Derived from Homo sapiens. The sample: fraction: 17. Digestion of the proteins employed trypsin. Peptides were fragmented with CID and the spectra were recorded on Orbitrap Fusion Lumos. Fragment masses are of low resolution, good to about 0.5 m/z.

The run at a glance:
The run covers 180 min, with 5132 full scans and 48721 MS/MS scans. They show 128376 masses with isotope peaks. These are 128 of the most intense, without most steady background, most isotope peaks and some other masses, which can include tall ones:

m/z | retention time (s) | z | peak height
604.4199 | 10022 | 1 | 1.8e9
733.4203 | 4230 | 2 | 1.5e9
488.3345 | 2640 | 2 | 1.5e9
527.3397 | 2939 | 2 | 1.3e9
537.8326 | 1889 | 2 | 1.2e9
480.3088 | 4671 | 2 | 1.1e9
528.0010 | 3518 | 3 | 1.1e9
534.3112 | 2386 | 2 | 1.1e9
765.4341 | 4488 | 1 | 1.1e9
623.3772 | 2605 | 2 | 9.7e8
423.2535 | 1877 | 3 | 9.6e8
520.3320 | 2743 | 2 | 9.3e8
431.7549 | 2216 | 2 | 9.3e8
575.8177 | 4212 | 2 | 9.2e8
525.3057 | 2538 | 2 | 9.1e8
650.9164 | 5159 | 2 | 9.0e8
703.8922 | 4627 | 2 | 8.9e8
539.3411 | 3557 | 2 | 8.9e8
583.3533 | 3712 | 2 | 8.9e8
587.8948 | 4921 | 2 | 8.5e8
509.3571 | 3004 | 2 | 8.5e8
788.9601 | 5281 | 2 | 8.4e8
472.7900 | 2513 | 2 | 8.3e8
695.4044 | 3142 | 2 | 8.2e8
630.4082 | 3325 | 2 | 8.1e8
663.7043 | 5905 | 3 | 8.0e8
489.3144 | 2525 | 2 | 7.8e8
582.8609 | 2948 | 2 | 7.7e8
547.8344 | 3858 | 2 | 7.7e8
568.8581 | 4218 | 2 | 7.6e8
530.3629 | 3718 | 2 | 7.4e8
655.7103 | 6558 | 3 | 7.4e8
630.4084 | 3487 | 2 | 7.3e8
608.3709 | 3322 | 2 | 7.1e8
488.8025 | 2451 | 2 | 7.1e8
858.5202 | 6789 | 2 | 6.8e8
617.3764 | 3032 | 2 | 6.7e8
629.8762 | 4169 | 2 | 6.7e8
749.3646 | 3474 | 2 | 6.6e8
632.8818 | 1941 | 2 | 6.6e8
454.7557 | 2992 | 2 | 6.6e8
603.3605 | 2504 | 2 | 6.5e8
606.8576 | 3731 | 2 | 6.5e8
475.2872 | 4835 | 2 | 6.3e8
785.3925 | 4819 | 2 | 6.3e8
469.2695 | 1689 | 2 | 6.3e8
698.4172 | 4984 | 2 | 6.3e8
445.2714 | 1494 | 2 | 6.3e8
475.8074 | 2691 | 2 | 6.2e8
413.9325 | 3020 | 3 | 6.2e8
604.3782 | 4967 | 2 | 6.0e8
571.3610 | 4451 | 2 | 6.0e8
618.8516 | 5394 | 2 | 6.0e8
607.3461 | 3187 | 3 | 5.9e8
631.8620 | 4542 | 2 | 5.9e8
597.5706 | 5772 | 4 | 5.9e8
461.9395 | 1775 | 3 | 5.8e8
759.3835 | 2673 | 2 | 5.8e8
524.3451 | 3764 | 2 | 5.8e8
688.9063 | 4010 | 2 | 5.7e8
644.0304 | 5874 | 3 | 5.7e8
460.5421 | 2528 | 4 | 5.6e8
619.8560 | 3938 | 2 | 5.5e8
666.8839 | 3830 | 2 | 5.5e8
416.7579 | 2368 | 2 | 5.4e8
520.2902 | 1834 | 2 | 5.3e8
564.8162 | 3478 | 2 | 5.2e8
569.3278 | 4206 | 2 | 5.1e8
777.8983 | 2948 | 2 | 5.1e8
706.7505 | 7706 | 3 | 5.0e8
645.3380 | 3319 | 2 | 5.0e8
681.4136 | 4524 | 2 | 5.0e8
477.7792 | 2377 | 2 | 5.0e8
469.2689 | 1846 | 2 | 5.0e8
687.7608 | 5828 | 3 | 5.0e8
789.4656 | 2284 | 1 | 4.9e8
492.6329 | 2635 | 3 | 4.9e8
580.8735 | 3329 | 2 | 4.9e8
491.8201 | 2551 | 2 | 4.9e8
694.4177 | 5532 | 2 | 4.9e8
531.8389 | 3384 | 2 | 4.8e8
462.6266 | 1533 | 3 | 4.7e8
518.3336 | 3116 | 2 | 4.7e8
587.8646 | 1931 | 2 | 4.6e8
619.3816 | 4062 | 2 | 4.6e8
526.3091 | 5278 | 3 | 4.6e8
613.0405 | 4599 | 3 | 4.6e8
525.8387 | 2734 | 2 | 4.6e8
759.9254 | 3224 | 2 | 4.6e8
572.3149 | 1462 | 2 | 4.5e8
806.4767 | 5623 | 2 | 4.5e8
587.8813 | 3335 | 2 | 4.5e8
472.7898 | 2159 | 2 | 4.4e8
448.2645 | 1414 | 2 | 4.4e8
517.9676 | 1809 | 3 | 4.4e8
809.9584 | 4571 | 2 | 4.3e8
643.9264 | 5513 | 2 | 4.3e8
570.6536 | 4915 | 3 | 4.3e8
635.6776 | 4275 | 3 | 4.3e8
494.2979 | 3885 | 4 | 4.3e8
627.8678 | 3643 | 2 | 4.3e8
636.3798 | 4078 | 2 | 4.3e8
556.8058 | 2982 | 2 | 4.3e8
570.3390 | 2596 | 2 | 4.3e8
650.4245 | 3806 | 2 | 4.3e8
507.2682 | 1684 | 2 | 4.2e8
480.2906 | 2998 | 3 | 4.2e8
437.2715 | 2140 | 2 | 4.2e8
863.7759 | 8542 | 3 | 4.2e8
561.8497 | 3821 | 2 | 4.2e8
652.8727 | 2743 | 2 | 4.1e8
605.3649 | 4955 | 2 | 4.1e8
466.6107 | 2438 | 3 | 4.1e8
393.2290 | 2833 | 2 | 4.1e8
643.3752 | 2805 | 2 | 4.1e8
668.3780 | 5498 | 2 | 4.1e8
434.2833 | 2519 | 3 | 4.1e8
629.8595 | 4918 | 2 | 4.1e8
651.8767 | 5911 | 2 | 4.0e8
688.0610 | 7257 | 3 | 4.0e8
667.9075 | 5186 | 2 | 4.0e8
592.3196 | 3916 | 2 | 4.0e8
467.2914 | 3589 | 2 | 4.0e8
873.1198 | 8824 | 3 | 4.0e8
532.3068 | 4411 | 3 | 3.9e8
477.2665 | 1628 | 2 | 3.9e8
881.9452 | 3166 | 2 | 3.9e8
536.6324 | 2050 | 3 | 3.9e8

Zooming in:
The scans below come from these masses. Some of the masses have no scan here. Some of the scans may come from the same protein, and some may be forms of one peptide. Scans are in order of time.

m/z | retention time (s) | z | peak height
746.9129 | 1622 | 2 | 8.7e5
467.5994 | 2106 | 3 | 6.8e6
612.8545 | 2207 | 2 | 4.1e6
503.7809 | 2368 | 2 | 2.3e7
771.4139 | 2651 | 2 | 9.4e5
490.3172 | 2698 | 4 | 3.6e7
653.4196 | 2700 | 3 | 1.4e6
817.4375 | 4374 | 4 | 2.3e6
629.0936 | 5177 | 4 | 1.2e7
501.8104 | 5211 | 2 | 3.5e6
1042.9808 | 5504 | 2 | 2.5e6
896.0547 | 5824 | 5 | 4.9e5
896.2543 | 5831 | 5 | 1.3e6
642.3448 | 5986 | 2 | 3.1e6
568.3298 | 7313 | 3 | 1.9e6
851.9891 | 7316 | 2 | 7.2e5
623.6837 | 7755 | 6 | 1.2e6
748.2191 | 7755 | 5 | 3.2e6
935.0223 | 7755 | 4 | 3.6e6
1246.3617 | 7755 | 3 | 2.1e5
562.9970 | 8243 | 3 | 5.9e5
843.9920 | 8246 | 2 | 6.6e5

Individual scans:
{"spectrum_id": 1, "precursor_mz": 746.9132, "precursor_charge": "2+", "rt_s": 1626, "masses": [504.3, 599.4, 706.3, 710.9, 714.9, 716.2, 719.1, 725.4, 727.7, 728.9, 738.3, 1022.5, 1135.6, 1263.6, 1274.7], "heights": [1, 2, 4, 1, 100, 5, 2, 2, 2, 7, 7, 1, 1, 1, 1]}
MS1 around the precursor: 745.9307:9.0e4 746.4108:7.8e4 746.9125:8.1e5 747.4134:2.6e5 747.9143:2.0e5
Peak labels:
* 504.3 = y2
Candidates, best first: {"[+229.1629]-QIQNM[+15.9949]EQK[+229.1629]": "highly likely"}

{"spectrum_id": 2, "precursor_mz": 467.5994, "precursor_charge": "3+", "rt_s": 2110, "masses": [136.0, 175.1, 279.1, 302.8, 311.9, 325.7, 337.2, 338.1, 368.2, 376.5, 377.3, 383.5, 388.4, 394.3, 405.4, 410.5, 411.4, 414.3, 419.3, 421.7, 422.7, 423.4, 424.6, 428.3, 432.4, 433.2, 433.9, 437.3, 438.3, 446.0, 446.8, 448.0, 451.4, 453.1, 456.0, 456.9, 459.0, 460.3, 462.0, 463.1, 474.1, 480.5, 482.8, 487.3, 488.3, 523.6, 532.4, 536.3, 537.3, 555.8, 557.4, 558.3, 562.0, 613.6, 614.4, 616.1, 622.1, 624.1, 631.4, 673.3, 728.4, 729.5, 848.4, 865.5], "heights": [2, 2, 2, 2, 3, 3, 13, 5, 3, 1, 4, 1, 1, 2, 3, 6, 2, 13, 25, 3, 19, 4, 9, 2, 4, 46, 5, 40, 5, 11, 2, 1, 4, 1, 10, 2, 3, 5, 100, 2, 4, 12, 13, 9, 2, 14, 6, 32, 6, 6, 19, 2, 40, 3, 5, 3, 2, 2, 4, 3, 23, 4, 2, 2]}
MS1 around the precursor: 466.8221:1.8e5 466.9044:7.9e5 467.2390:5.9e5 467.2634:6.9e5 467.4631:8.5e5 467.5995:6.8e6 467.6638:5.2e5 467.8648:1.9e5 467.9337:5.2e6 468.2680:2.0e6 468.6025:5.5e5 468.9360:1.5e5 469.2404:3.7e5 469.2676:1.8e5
Peak labels:
* 437.3 = y3
* 536.3 = y4
* 673.3 = y5
* 337.2 = y5 2+
* 394.3 = y6 2+
* 422.7 = y7 2+
* 487.3 = y8 2+
* 557.4 = b3
* 614.4 = b4
* 728.4 = b5
* 865.5 = b6
* 433.2 = b6 2+
* 482.8 = b7 2+
* 532.4 = b8 2+
* 419.3 = y3-H2O
* 523.6 = b8-H2O 2+
* 462.0 = precursor-H2O 3+
* 438.3 = y3 isotope
* 537.3 = y4 isotope
* 558.3 = b3 isotope
* 729.5 = b5 isotope
Candidates, best first: {"[+229.1629]-VVEGNHVVYR": "almost certain"}

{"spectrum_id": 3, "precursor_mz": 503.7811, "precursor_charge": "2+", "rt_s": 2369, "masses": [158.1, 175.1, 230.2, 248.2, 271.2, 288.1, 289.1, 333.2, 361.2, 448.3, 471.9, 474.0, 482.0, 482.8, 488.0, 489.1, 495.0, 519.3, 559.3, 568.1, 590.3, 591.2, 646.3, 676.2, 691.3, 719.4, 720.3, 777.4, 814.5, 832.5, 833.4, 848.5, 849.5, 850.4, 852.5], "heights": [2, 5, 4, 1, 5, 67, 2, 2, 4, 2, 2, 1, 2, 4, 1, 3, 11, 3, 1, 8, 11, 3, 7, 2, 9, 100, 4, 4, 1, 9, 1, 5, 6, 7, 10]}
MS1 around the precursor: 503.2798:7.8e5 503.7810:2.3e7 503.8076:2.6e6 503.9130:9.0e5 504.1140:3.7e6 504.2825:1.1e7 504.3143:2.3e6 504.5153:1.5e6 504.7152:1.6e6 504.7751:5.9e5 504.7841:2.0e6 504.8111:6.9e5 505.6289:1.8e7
Peak labels:
* 175.1 = y1
* 288.1 = y2
* 646.3 = y6
* 361.2 = b1
* 448.3 = b2
* 519.3 = b3
* 590.3 = b4
* 719.4 = b5
* 832.5 = b6
* 158.1 = y1-NH3
* 814.5 = b6-H2O
* 333.2 = a1
* 691.3 = a5
* 495.0 = precursor-H2O 2+
* 591.2 = b4 isotope
* 720.3 = b5 isotope
* 833.4 = b6 isotope
Candidates, best first: {"[+229.1629]-MSAAELR": "almost certain"}

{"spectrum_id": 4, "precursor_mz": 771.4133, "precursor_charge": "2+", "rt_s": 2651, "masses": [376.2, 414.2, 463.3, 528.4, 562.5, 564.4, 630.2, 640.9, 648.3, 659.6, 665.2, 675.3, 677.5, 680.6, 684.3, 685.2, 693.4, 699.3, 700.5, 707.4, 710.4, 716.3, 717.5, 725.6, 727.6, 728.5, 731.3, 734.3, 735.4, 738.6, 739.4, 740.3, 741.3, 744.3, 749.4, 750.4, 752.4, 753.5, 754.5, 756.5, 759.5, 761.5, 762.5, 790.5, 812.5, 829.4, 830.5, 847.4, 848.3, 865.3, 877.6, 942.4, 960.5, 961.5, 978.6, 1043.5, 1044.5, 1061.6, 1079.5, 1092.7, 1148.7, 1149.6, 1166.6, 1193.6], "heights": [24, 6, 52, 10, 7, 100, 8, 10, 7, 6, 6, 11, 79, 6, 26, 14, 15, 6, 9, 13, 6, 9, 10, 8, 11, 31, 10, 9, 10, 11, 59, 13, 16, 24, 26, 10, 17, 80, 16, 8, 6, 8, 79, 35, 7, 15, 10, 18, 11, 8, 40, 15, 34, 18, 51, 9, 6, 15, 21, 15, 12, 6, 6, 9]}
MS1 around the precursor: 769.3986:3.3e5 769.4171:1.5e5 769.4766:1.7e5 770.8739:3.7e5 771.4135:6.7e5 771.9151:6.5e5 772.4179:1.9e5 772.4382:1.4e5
Peak labels:
* 376.2 = y1
* 463.3 = y2
* 564.4 = y3
* 677.5 = y4
* 790.5 = y5
* 877.6 = y6
* 1092.7 = y8
* 1193.6 = y9
* 640.9 = y10 2+
* 665.2 = b7
* 752.4 = b8
* 865.3 = b9
* 1079.5 = b11
* 1166.6 = b12
* 659.6 = y4-H2O
* 648.3 = b7-NH3
* 734.3 = b8-H2O
* 847.4 = b9-H2O
* 960.5 = b10-H2O
* 1061.6 = b11-H2O
* 1148.7 = b12-H2O
* 978.6 = y7 or b10
* 762.5 = precursor-H2O 2+
* 848.3 = b9-H2O isotope
Candidates, best first: {"SSSSTNTSLLTSK[+229.1629]": "almost certain"}

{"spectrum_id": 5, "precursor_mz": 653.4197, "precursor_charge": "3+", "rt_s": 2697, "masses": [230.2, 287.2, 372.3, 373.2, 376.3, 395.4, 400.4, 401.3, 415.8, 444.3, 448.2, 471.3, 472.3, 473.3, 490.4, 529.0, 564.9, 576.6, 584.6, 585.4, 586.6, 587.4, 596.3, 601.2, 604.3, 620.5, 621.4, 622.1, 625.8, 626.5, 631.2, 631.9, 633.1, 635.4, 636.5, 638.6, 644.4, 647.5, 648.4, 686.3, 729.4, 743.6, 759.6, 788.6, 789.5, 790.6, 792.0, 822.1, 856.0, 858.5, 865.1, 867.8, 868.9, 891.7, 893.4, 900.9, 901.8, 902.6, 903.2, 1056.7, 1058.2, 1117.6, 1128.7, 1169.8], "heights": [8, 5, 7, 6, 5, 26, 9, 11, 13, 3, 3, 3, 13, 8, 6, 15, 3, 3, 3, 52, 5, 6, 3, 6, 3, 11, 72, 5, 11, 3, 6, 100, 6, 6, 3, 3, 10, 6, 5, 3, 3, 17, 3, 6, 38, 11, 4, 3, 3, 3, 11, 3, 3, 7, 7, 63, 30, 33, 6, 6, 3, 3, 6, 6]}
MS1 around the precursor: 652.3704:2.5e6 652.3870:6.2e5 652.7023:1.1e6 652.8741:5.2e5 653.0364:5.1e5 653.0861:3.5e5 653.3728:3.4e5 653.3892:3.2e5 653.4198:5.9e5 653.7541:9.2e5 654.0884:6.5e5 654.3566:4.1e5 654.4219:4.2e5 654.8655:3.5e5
Peak labels:
* 376.3 = y1
* 415.8 = y3 2+
* 1056.7 = y5
* 529.0 = y5 2+
* 1169.8 = y6
* 585.4 = y6 2+
* 587.4 = b1
* 789.5 = b3
* 395.4 = b3 2+
* 902.6 = b4
* 1128.7 = b6
* 564.9 = b6 2+
* 743.6 = b7 2+
* 792.0 = b8 2+
* 790.6 = b3 isotope
Candidates, best first: {"[+229.1629]-K[+229.1629]SDIPEK[+229.1629]PK[+229.1629]": "almost certain"}

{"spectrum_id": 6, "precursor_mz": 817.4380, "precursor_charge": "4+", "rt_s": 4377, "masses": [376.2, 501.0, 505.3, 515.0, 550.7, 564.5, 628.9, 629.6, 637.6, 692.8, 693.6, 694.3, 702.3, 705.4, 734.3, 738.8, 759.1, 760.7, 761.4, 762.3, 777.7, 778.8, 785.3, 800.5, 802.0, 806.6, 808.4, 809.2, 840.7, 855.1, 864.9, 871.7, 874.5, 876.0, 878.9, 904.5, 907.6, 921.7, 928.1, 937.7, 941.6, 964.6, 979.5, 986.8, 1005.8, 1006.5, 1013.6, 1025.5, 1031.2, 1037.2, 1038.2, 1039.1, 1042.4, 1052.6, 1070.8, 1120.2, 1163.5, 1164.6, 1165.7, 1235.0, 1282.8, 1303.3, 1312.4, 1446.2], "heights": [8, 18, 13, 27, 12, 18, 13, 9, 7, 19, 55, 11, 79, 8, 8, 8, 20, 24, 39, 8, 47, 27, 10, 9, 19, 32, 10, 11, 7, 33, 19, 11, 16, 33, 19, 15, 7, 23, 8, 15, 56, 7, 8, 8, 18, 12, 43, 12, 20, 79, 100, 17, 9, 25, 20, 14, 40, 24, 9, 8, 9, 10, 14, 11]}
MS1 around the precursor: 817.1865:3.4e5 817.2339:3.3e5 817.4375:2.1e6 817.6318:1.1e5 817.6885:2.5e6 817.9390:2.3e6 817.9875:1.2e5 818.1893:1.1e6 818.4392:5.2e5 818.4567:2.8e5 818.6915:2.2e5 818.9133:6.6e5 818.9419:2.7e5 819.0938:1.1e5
Peak labels:
* 376.2 = y1
* 505.3 = y2
* 705.4 = y4
* 806.6 = y5
* 937.7 = y6
* 1163.5 = y8
* 761.4 = y9 2+
* 876.0 = y11 2+
* 941.6 = y12 2+
* 1005.8 = y13 2+
* 1070.8 = y14 2+
* 1120.2 = y15 2+
* 1312.4 = y19 2+
* 515.0 = b6 2+
* 564.5 = b7 2+
* 628.9 = b8 2+
* 693.6 = b9 2+
* 759.1 = b10 2+
* 1052.6 = b13 2+
* 702.3 = b13 3+
* 777.7 = b15 3+
* 855.1 = b17 3+
* 921.7 = b19 3+
* 1446.2 = b20 2+
* 964.6 = b20 3+
* 1303.3 = y19-H2O 2+
* 800.5 = b11-H2O 2+
* 864.9 = b12-H2O 2+
* 809.2 = y17 3+ or b11 2+
* 1164.6 = y8 isotope
Candidates, best first: {"[+229.1629]-GK[+229.1629]PTGEVEEMTEK[+229.1629]PEMTAEEK[+229.1629]": "almost certain"}

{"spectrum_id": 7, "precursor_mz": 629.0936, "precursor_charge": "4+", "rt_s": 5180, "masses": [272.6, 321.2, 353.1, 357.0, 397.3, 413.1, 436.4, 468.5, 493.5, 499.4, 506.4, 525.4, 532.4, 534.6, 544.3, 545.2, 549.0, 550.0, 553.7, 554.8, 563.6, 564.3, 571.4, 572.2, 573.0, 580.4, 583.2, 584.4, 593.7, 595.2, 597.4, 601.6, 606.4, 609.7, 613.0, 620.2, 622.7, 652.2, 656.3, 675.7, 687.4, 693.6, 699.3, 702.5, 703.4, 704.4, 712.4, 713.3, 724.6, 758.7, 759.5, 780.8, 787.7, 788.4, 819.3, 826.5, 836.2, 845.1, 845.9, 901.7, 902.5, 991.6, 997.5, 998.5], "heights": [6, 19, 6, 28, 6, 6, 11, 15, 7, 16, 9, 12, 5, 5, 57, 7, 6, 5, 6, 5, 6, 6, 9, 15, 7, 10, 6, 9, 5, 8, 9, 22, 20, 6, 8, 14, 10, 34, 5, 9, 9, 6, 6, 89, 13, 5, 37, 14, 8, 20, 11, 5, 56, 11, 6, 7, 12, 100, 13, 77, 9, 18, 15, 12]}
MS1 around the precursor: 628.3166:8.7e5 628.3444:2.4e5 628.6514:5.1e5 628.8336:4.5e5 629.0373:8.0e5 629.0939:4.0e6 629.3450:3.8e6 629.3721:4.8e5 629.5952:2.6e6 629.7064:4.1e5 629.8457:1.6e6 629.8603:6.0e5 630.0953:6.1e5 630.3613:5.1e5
Peak labels:
* 532.4 = y2
* 436.4 = y5 2+
* 652.2 = y9 2+
* 702.5 = y10 2+
* 506.4 = y11 3+
* 787.7 = y12 2+
* 525.4 = y12 3+
* 845.1 = y13 2+
* 901.7 = y14 2+
* 601.6 = y14 3+
* 544.3 = b3
* 712.4 = b5
* 997.5 = b8
* 606.4 = b10 2+
* 991.6 = b17 2+
* 597.4 = b10-H2O 2+
* 545.2 = b3 isotope
* 713.3 = b5 isotope
* 998.5 = b8 isotope
Candidates, best first: {"[+229.1629]-SLNPALDGLTC[+57.0215]GLTSHDK[+229.1629]R": "almost certain"}

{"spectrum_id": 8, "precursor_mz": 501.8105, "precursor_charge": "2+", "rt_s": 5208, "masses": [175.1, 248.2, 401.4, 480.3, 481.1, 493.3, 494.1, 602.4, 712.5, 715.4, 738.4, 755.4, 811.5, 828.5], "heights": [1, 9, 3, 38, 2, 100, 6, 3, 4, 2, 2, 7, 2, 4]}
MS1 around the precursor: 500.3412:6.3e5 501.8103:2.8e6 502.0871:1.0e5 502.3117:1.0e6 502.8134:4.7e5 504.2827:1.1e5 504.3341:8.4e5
Peak labels:
* 175.1 = y1
* 401.4 = y3
* 602.4 = b4
* 715.4 = b5
* 828.5 = b6
* 493.3 = precursor-H2O 2+
Candidates, best first: {"[+229.1629]-TAEAIIR": "less likely", "[+229.1629]-SGVEIIR": "less likely"}
More than one peptide fits the precursor and some of the fragments.

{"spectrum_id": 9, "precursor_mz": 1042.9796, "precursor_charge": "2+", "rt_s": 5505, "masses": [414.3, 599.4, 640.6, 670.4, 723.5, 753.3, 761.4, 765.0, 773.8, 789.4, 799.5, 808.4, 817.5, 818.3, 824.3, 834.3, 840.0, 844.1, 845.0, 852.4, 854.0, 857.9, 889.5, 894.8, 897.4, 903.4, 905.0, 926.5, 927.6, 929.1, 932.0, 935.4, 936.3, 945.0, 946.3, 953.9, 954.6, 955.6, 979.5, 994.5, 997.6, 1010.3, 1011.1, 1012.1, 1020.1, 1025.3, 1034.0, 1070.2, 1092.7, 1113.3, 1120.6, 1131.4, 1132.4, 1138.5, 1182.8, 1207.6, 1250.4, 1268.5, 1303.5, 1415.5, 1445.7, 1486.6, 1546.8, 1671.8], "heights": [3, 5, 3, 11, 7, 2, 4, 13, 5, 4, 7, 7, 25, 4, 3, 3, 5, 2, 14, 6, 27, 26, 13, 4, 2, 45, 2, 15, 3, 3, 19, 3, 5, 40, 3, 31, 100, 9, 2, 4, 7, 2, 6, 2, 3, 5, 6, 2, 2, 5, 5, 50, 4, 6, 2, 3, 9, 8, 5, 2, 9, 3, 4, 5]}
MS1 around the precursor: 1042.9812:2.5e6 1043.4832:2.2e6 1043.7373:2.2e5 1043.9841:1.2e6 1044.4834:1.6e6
Peak labels: no assignments
Candidates, best first: unassigned

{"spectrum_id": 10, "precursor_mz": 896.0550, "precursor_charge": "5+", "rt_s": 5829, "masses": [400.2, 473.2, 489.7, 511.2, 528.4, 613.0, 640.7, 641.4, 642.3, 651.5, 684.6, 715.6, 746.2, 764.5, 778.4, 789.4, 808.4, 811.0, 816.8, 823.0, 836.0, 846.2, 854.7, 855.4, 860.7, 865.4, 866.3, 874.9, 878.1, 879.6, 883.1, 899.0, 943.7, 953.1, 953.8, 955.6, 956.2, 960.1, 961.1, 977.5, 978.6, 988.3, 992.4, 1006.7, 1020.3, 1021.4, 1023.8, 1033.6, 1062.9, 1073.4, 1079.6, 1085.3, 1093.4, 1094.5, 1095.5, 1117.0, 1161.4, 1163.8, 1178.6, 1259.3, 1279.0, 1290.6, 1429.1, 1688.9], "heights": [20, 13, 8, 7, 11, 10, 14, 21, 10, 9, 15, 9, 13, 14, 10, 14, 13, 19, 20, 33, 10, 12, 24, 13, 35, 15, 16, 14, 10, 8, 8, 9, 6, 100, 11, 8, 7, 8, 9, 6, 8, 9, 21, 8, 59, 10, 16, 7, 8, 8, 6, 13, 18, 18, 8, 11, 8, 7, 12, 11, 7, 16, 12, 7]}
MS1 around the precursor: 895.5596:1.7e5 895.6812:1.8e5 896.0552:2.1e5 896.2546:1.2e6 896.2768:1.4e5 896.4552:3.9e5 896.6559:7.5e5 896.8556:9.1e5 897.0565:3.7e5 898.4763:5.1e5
Peak labels:
* 400.2 = y3
* 528.4 = y4
* 641.4 = y5
* 778.4 = y6
* 865.4 = y7
* 978.6 = y8
* 489.7 = y8 2+
* 1093.4 = y9
* 811.0 = y14 2+
* 1279.0 = y22 2+
* 1259.3 = y31 3+
* 473.2 = b4 2+
* 961.1 = b11 2+
* 823.0 = b16 3+
* 860.7 = b17 3+
* 953.1 = b19 3+
* 1023.8 = b21 3+
* 511.2 = y4-NH3
* 1290.6 = b17 2+ or y11-NH3
* 642.3 = y5 isotope
Candidates, best first: {"[+229.1629]-K[+229.1629]DQDSVGEMK[+229.1629]DEGEETLNYPDTTIDLSHLQPQR": "almost certain"}

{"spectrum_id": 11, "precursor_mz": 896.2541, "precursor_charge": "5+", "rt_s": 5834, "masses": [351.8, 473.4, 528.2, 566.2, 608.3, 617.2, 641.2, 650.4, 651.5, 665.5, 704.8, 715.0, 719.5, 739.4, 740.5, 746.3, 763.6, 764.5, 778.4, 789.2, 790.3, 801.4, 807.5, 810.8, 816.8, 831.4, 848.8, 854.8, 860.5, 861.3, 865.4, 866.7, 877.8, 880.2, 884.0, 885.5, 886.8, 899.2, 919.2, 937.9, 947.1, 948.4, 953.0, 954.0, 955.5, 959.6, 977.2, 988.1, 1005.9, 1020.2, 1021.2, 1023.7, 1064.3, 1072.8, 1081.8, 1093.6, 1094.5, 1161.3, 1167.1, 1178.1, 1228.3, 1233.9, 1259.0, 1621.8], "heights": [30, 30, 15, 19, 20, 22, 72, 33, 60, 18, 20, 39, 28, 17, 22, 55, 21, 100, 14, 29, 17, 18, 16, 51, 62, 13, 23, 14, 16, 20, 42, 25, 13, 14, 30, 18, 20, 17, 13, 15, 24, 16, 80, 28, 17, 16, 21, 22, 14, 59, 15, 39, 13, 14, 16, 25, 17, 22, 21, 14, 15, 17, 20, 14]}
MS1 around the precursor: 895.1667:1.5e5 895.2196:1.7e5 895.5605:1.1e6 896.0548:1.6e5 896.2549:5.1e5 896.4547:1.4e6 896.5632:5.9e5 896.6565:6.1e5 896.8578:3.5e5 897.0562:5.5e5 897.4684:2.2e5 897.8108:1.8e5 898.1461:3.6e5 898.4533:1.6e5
Peak labels:
* 528.2 = y4
* 641.2 = y5
* 778.4 = y6
* 865.4 = y7
* 1093.6 = y9
* 810.8 = y14 2+
* 1005.9 = y17 2+
* 1178.1 = y29 3+
* 1259.0 = y31 3+
* 351.8 = b2 2+
* 473.4 = b4 2+
* 566.2 = b6 2+
* 953.0 = b19 3+
* 1023.7 = b21 3+
* 1167.1 = b25 3+
* 704.8 = y12 2+ or y18 3+
* 1233.9 = b16 2+ or b27 3+
* 1094.5 = y9 isotope
Candidates, best first: {"[+229.1629]-K[+229.1629]DQDSVGEMK[+229.1629]DEGEETLNYPDTTIDLSHLQPQR selected as M+1": "almost certain"}

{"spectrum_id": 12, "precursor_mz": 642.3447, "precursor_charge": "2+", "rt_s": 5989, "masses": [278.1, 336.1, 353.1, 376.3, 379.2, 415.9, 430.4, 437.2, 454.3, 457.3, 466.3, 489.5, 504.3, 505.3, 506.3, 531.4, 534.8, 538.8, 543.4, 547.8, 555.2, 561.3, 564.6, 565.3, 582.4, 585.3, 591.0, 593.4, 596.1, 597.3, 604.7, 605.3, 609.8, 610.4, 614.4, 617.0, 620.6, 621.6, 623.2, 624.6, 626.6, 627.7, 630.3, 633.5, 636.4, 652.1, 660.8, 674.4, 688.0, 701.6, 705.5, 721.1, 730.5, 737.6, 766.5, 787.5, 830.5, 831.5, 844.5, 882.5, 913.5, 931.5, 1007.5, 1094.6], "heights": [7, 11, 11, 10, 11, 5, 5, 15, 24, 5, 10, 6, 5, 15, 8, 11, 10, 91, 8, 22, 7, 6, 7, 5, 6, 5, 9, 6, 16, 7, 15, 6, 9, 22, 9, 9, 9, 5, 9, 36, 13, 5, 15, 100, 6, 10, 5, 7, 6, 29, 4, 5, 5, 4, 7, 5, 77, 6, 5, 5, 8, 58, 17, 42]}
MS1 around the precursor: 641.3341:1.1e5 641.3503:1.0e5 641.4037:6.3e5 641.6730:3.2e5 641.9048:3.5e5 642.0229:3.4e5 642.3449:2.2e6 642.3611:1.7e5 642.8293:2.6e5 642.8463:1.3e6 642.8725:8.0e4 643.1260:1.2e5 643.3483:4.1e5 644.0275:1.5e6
Peak labels:
* 353.1 = y3
* 454.3 = y4
* 430.4 = b2
* 531.4 = b3
* 830.5 = b5
* 931.5 = b6
* 1094.6 = b7
* 336.1 = y3-NH3
* 437.2 = y4-NH3
* 913.5 = b6-H2O
* 633.5 = precursor-H2O 2+
* 831.5 = b5 isotope
Candidates, best first: {"[+229.1629]-TVTLWTYNG": "almost certain"}

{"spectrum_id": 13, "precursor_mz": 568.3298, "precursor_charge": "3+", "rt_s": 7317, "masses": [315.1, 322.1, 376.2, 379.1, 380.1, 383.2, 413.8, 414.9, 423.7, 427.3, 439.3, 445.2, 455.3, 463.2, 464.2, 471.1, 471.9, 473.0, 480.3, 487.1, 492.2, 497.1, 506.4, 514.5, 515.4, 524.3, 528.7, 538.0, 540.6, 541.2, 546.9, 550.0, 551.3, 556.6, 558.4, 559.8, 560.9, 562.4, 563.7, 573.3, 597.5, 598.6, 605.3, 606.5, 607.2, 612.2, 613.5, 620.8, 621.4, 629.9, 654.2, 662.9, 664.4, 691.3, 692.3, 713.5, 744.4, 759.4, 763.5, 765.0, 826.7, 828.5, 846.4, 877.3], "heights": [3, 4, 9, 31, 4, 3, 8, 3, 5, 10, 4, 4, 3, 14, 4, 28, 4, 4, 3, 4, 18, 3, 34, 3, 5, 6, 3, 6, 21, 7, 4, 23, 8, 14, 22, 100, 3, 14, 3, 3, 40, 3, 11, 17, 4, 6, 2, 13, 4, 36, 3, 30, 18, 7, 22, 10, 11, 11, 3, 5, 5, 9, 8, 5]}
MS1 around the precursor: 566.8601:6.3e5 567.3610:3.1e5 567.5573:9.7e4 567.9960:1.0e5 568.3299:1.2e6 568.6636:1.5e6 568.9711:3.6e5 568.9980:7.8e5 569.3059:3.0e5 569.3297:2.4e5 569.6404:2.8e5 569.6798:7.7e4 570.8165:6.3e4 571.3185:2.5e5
Peak labels:
* 322.1 = y2
* 379.1 = y3
* 492.2 = y4
* 605.3 = y5
* 692.3 = y6
* 763.5 = y7
* 439.3 = y8 2+
* 713.5 = b5
* 471.1 = b7 2+
* 506.4 = b8 2+
* 550.0 = b9 2+
* 606.5 = b10 2+
* 662.9 = b11 2+
* 765.0 = b13 2+
* 551.3 = y10-H2O 2+
* 597.5 = b10-H2O 2+
* 562.4 = precursor-H2O 3+
* 380.1 = y3 isotope
Candidates, best first: {"[+229.1629]-AVLAELNASLLGM[+15.9949]R": "almost certain"}

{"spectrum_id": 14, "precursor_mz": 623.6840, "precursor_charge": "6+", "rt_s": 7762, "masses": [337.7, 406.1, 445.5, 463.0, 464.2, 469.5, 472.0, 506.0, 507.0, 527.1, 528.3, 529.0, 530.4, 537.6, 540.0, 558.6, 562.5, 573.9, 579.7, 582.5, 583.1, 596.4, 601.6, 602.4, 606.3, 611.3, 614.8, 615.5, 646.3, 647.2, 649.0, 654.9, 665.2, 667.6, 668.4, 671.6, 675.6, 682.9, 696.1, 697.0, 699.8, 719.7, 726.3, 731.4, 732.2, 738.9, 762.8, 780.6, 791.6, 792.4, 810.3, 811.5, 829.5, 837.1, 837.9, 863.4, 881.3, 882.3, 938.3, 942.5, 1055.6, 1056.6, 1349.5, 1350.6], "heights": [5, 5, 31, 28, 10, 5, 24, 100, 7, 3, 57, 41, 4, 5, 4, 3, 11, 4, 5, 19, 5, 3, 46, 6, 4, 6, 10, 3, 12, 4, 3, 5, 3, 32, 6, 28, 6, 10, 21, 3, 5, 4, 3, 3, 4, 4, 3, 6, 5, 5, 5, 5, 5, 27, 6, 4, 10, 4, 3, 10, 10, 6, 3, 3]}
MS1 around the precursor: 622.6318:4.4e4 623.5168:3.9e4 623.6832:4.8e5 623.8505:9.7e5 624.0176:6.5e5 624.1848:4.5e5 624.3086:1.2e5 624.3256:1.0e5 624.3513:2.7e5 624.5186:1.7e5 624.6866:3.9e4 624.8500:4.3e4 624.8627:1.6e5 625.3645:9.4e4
Peak labels:
* 506.0 = y7 2+
* 562.5 = y8 2+
* 696.1 = y11 2+
* 829.5 = b7
* 942.5 = b8
* 472.0 = b8 2+
* 1055.6 = b9
* 528.3 = b9 2+
* 667.6 = y10 2+ or b5-H2O
* 1056.6 = b9 isotope
Candidates, best first: {"[+229.1629]-LTAGLGSLIPEGDAGPDAAGPDAAGPLLPGRPQVK[+229.1629]": "highly likely"}

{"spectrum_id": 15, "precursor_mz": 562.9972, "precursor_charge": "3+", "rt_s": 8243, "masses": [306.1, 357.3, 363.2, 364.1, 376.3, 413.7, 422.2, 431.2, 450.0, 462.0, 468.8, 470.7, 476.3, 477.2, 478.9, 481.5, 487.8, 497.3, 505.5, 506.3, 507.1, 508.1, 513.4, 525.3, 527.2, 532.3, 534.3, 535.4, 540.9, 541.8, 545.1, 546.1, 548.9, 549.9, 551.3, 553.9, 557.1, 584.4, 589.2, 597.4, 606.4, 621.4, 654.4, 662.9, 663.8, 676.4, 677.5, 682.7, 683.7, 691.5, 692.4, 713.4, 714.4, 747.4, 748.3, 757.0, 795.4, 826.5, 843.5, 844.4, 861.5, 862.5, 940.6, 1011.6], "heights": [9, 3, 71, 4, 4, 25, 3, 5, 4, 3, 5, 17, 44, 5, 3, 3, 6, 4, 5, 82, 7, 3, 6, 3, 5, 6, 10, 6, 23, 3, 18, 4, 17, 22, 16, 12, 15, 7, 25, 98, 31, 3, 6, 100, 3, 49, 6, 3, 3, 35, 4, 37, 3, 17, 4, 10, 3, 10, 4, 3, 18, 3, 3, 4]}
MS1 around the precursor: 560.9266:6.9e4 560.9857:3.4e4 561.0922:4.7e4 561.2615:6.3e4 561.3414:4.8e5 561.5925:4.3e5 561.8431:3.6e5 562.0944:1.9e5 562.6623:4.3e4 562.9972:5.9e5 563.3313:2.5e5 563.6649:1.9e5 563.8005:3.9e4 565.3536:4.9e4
Against scan 13, this peptide measures about 16.00 Da lighter. Shared peaks include scan 13's b5, b7 2+, b8 2+, b9 2+, b10 2+ and b11 2+. Shifted by that mass, divided by the ion's charge: that scan's b13 2+ to 757.0, y2 to 306.1, y3 to 363.2, y4 to 476.3, y5 to 589.2.
Peak labels:
* 306.1 = y2
* 363.2 = y3
* 476.3 = y4
* 589.2 = y5
* 676.4 = y6
* 747.4 = y7
* 861.5 = y8
* 431.2 = y8 2+
* 487.8 = y9 2+
* 513.4 = b3
* 584.4 = b4
* 713.4 = b5
* 826.5 = b6
* 940.6 = b7
* 470.7 = b7 2+
* 1011.6 = b8
* 506.3 = b8 2+
* 549.9 = b9 2+
* 606.4 = b10 2+
* 662.9 = b11 2+
* 691.5 = b12 2+
* 757.0 = b13 2+
* 843.5 = y8-H2O
* 540.9 = b9-H2O 2+
* 597.4 = b10-H2O 2+
* 557.1 = precursor-H2O 3+
* 364.1 = y3 isotope
* 477.2 = y4 isotope
* 677.5 = y6 isotope
* 714.4 = b5 isotope
* 748.3 = y7 isotope
* 862.5 = y8 isotope
Candidates, best first: {"[+229.1629]-AVLAELNASLLGMR": "almost certain"}

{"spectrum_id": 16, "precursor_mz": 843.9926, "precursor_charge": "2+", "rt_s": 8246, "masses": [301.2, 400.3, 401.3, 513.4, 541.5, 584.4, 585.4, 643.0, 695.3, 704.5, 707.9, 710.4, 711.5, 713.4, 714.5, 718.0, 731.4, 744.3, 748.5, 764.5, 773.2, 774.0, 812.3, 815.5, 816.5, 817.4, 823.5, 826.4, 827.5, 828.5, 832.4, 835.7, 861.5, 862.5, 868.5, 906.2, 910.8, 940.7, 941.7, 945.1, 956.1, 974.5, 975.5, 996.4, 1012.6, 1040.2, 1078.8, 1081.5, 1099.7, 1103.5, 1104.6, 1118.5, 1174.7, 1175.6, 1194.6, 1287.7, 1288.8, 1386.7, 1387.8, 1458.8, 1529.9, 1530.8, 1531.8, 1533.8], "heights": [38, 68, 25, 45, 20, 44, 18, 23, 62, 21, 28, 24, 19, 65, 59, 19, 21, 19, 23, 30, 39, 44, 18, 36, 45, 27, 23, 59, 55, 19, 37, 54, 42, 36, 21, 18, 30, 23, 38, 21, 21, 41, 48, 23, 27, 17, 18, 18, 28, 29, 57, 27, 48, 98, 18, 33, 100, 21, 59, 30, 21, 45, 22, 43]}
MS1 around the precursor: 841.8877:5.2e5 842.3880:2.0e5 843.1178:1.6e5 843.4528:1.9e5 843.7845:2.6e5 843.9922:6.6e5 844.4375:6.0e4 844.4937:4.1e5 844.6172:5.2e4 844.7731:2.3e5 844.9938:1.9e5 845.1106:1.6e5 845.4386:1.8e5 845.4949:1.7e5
Same neutral mass as scan 15, at another charge and at about the same time. The peaks in common include scan 15's b3, b4, b5, b6 and y8.
Peak labels:
* 861.5 = y8
* 974.5 = y9
* 1103.5 = y10
* 1174.7 = y11
* 1287.7 = y12
* 1386.7 = y13
* 301.2 = b1
* 400.3 = b2
* 513.4 = b3
* 584.4 = b4
* 713.4 = b5
* 826.4 = b6
* 695.3 = b5-H2O
* 401.3 = b2 isotope
* 585.4 = b4 isotope
Candidates, best first: {"[+229.1629]-AVLAELNASLLGMR": "almost certain"}

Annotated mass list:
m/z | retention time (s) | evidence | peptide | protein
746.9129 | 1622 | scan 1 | [+229.1629]-QIQNM[+15.9949]EQK[+229.1629] | CFAP36
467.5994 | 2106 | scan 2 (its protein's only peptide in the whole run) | [+229.1629]-VVEGNHVVYR | CYTH3 (rests on one peptide)
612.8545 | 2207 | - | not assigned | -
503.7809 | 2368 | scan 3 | [+229.1629]-MSAAELR | MYO18A (or a close relative)
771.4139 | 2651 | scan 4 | SSSSTNTSLLTSK[+229.1629] | CDKN2AIP
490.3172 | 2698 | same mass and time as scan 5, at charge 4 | [+229.1629]-K[+229.1629]SDIPEK[+229.1629]PK[+229.1629] | UBTF
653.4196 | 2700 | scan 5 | [+229.1629]-K[+229.1629]SDIPEK[+229.1629]PK[+229.1629] | UBTF
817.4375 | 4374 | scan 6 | [+229.1629]-GK[+229.1629]PTGEVEEMTEK[+229.1629]PEMTAEEK[+229.1629] | CFAP36
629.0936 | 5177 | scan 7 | [+229.1629]-SLNPALDGLTC[+57.0215]GLTSHDK[+229.1629]R | WDR47
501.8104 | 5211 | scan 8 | [+229.1629]-TAEAIIR (only a guess) | -
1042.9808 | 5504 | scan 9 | not assigned | -
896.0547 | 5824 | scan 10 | [+229.1629]-K[+229.1629]DQDSVGEMK[+229.1629]DEGEETLNYPDTTIDLSHLQPQR | NEMF
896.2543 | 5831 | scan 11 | [+229.1629]-K[+229.1629]DQDSVGEMK[+229.1629]DEGEETLNYPDTTIDLSHLQPQR selected as M+1 | NEMF
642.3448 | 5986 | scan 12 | [+229.1629]-TVTLWTYNG | WDR47
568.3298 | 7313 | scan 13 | [+229.1629]-AVLAELNASLLGM[+15.9949]R | NEMF
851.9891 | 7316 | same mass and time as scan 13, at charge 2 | [+229.1629]-AVLAELNASLLGM[+15.9949]R | NEMF
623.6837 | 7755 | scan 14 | [+229.1629]-LTAGLGSLIPEGDAGPDAAGPDAAGPLLPGRPQVK[+229.1629] | CPD
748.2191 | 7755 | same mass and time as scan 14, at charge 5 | [+229.1629]-LTAGLGSLIPEGDAGPDAAGPDAAGPLLPGRPQVK[+229.1629] | CPD
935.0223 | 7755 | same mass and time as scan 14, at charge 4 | [+229.1629]-LTAGLGSLIPEGDAGPDAAGPDAAGPLLPGRPQVK[+229.1629] | CPD
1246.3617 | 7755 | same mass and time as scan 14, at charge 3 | [+229.1629]-LTAGLGSLIPEGDAGPDAAGPDAAGPLLPGRPQVK[+229.1629] | CPD
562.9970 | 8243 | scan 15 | [+229.1629]-AVLAELNASLLGMR | NEMF
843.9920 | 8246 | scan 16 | [+229.1629]-AVLAELNASLLGMR | NEMF

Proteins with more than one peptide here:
- Scans 1 and 6: 2 peptides of Cilia- and flagella-associated protein 36 (CFAP36, Q96G28). These scans cover residues 294-322 of its 342 residues.
- Scans 7 and 12: 2 peptides of WD repeat-containing protein 47 (WDR47, O94967). These scans cover residues 312-330 and 911-919 of its 919 residues.
- Scans 10, 11, 13, 15 and 16: 2 peptides of Ribosome quality control complex subunit NEMF (NEMF, O60524). These scans cover residues 12-25 and 759-791 of its 1076 residues.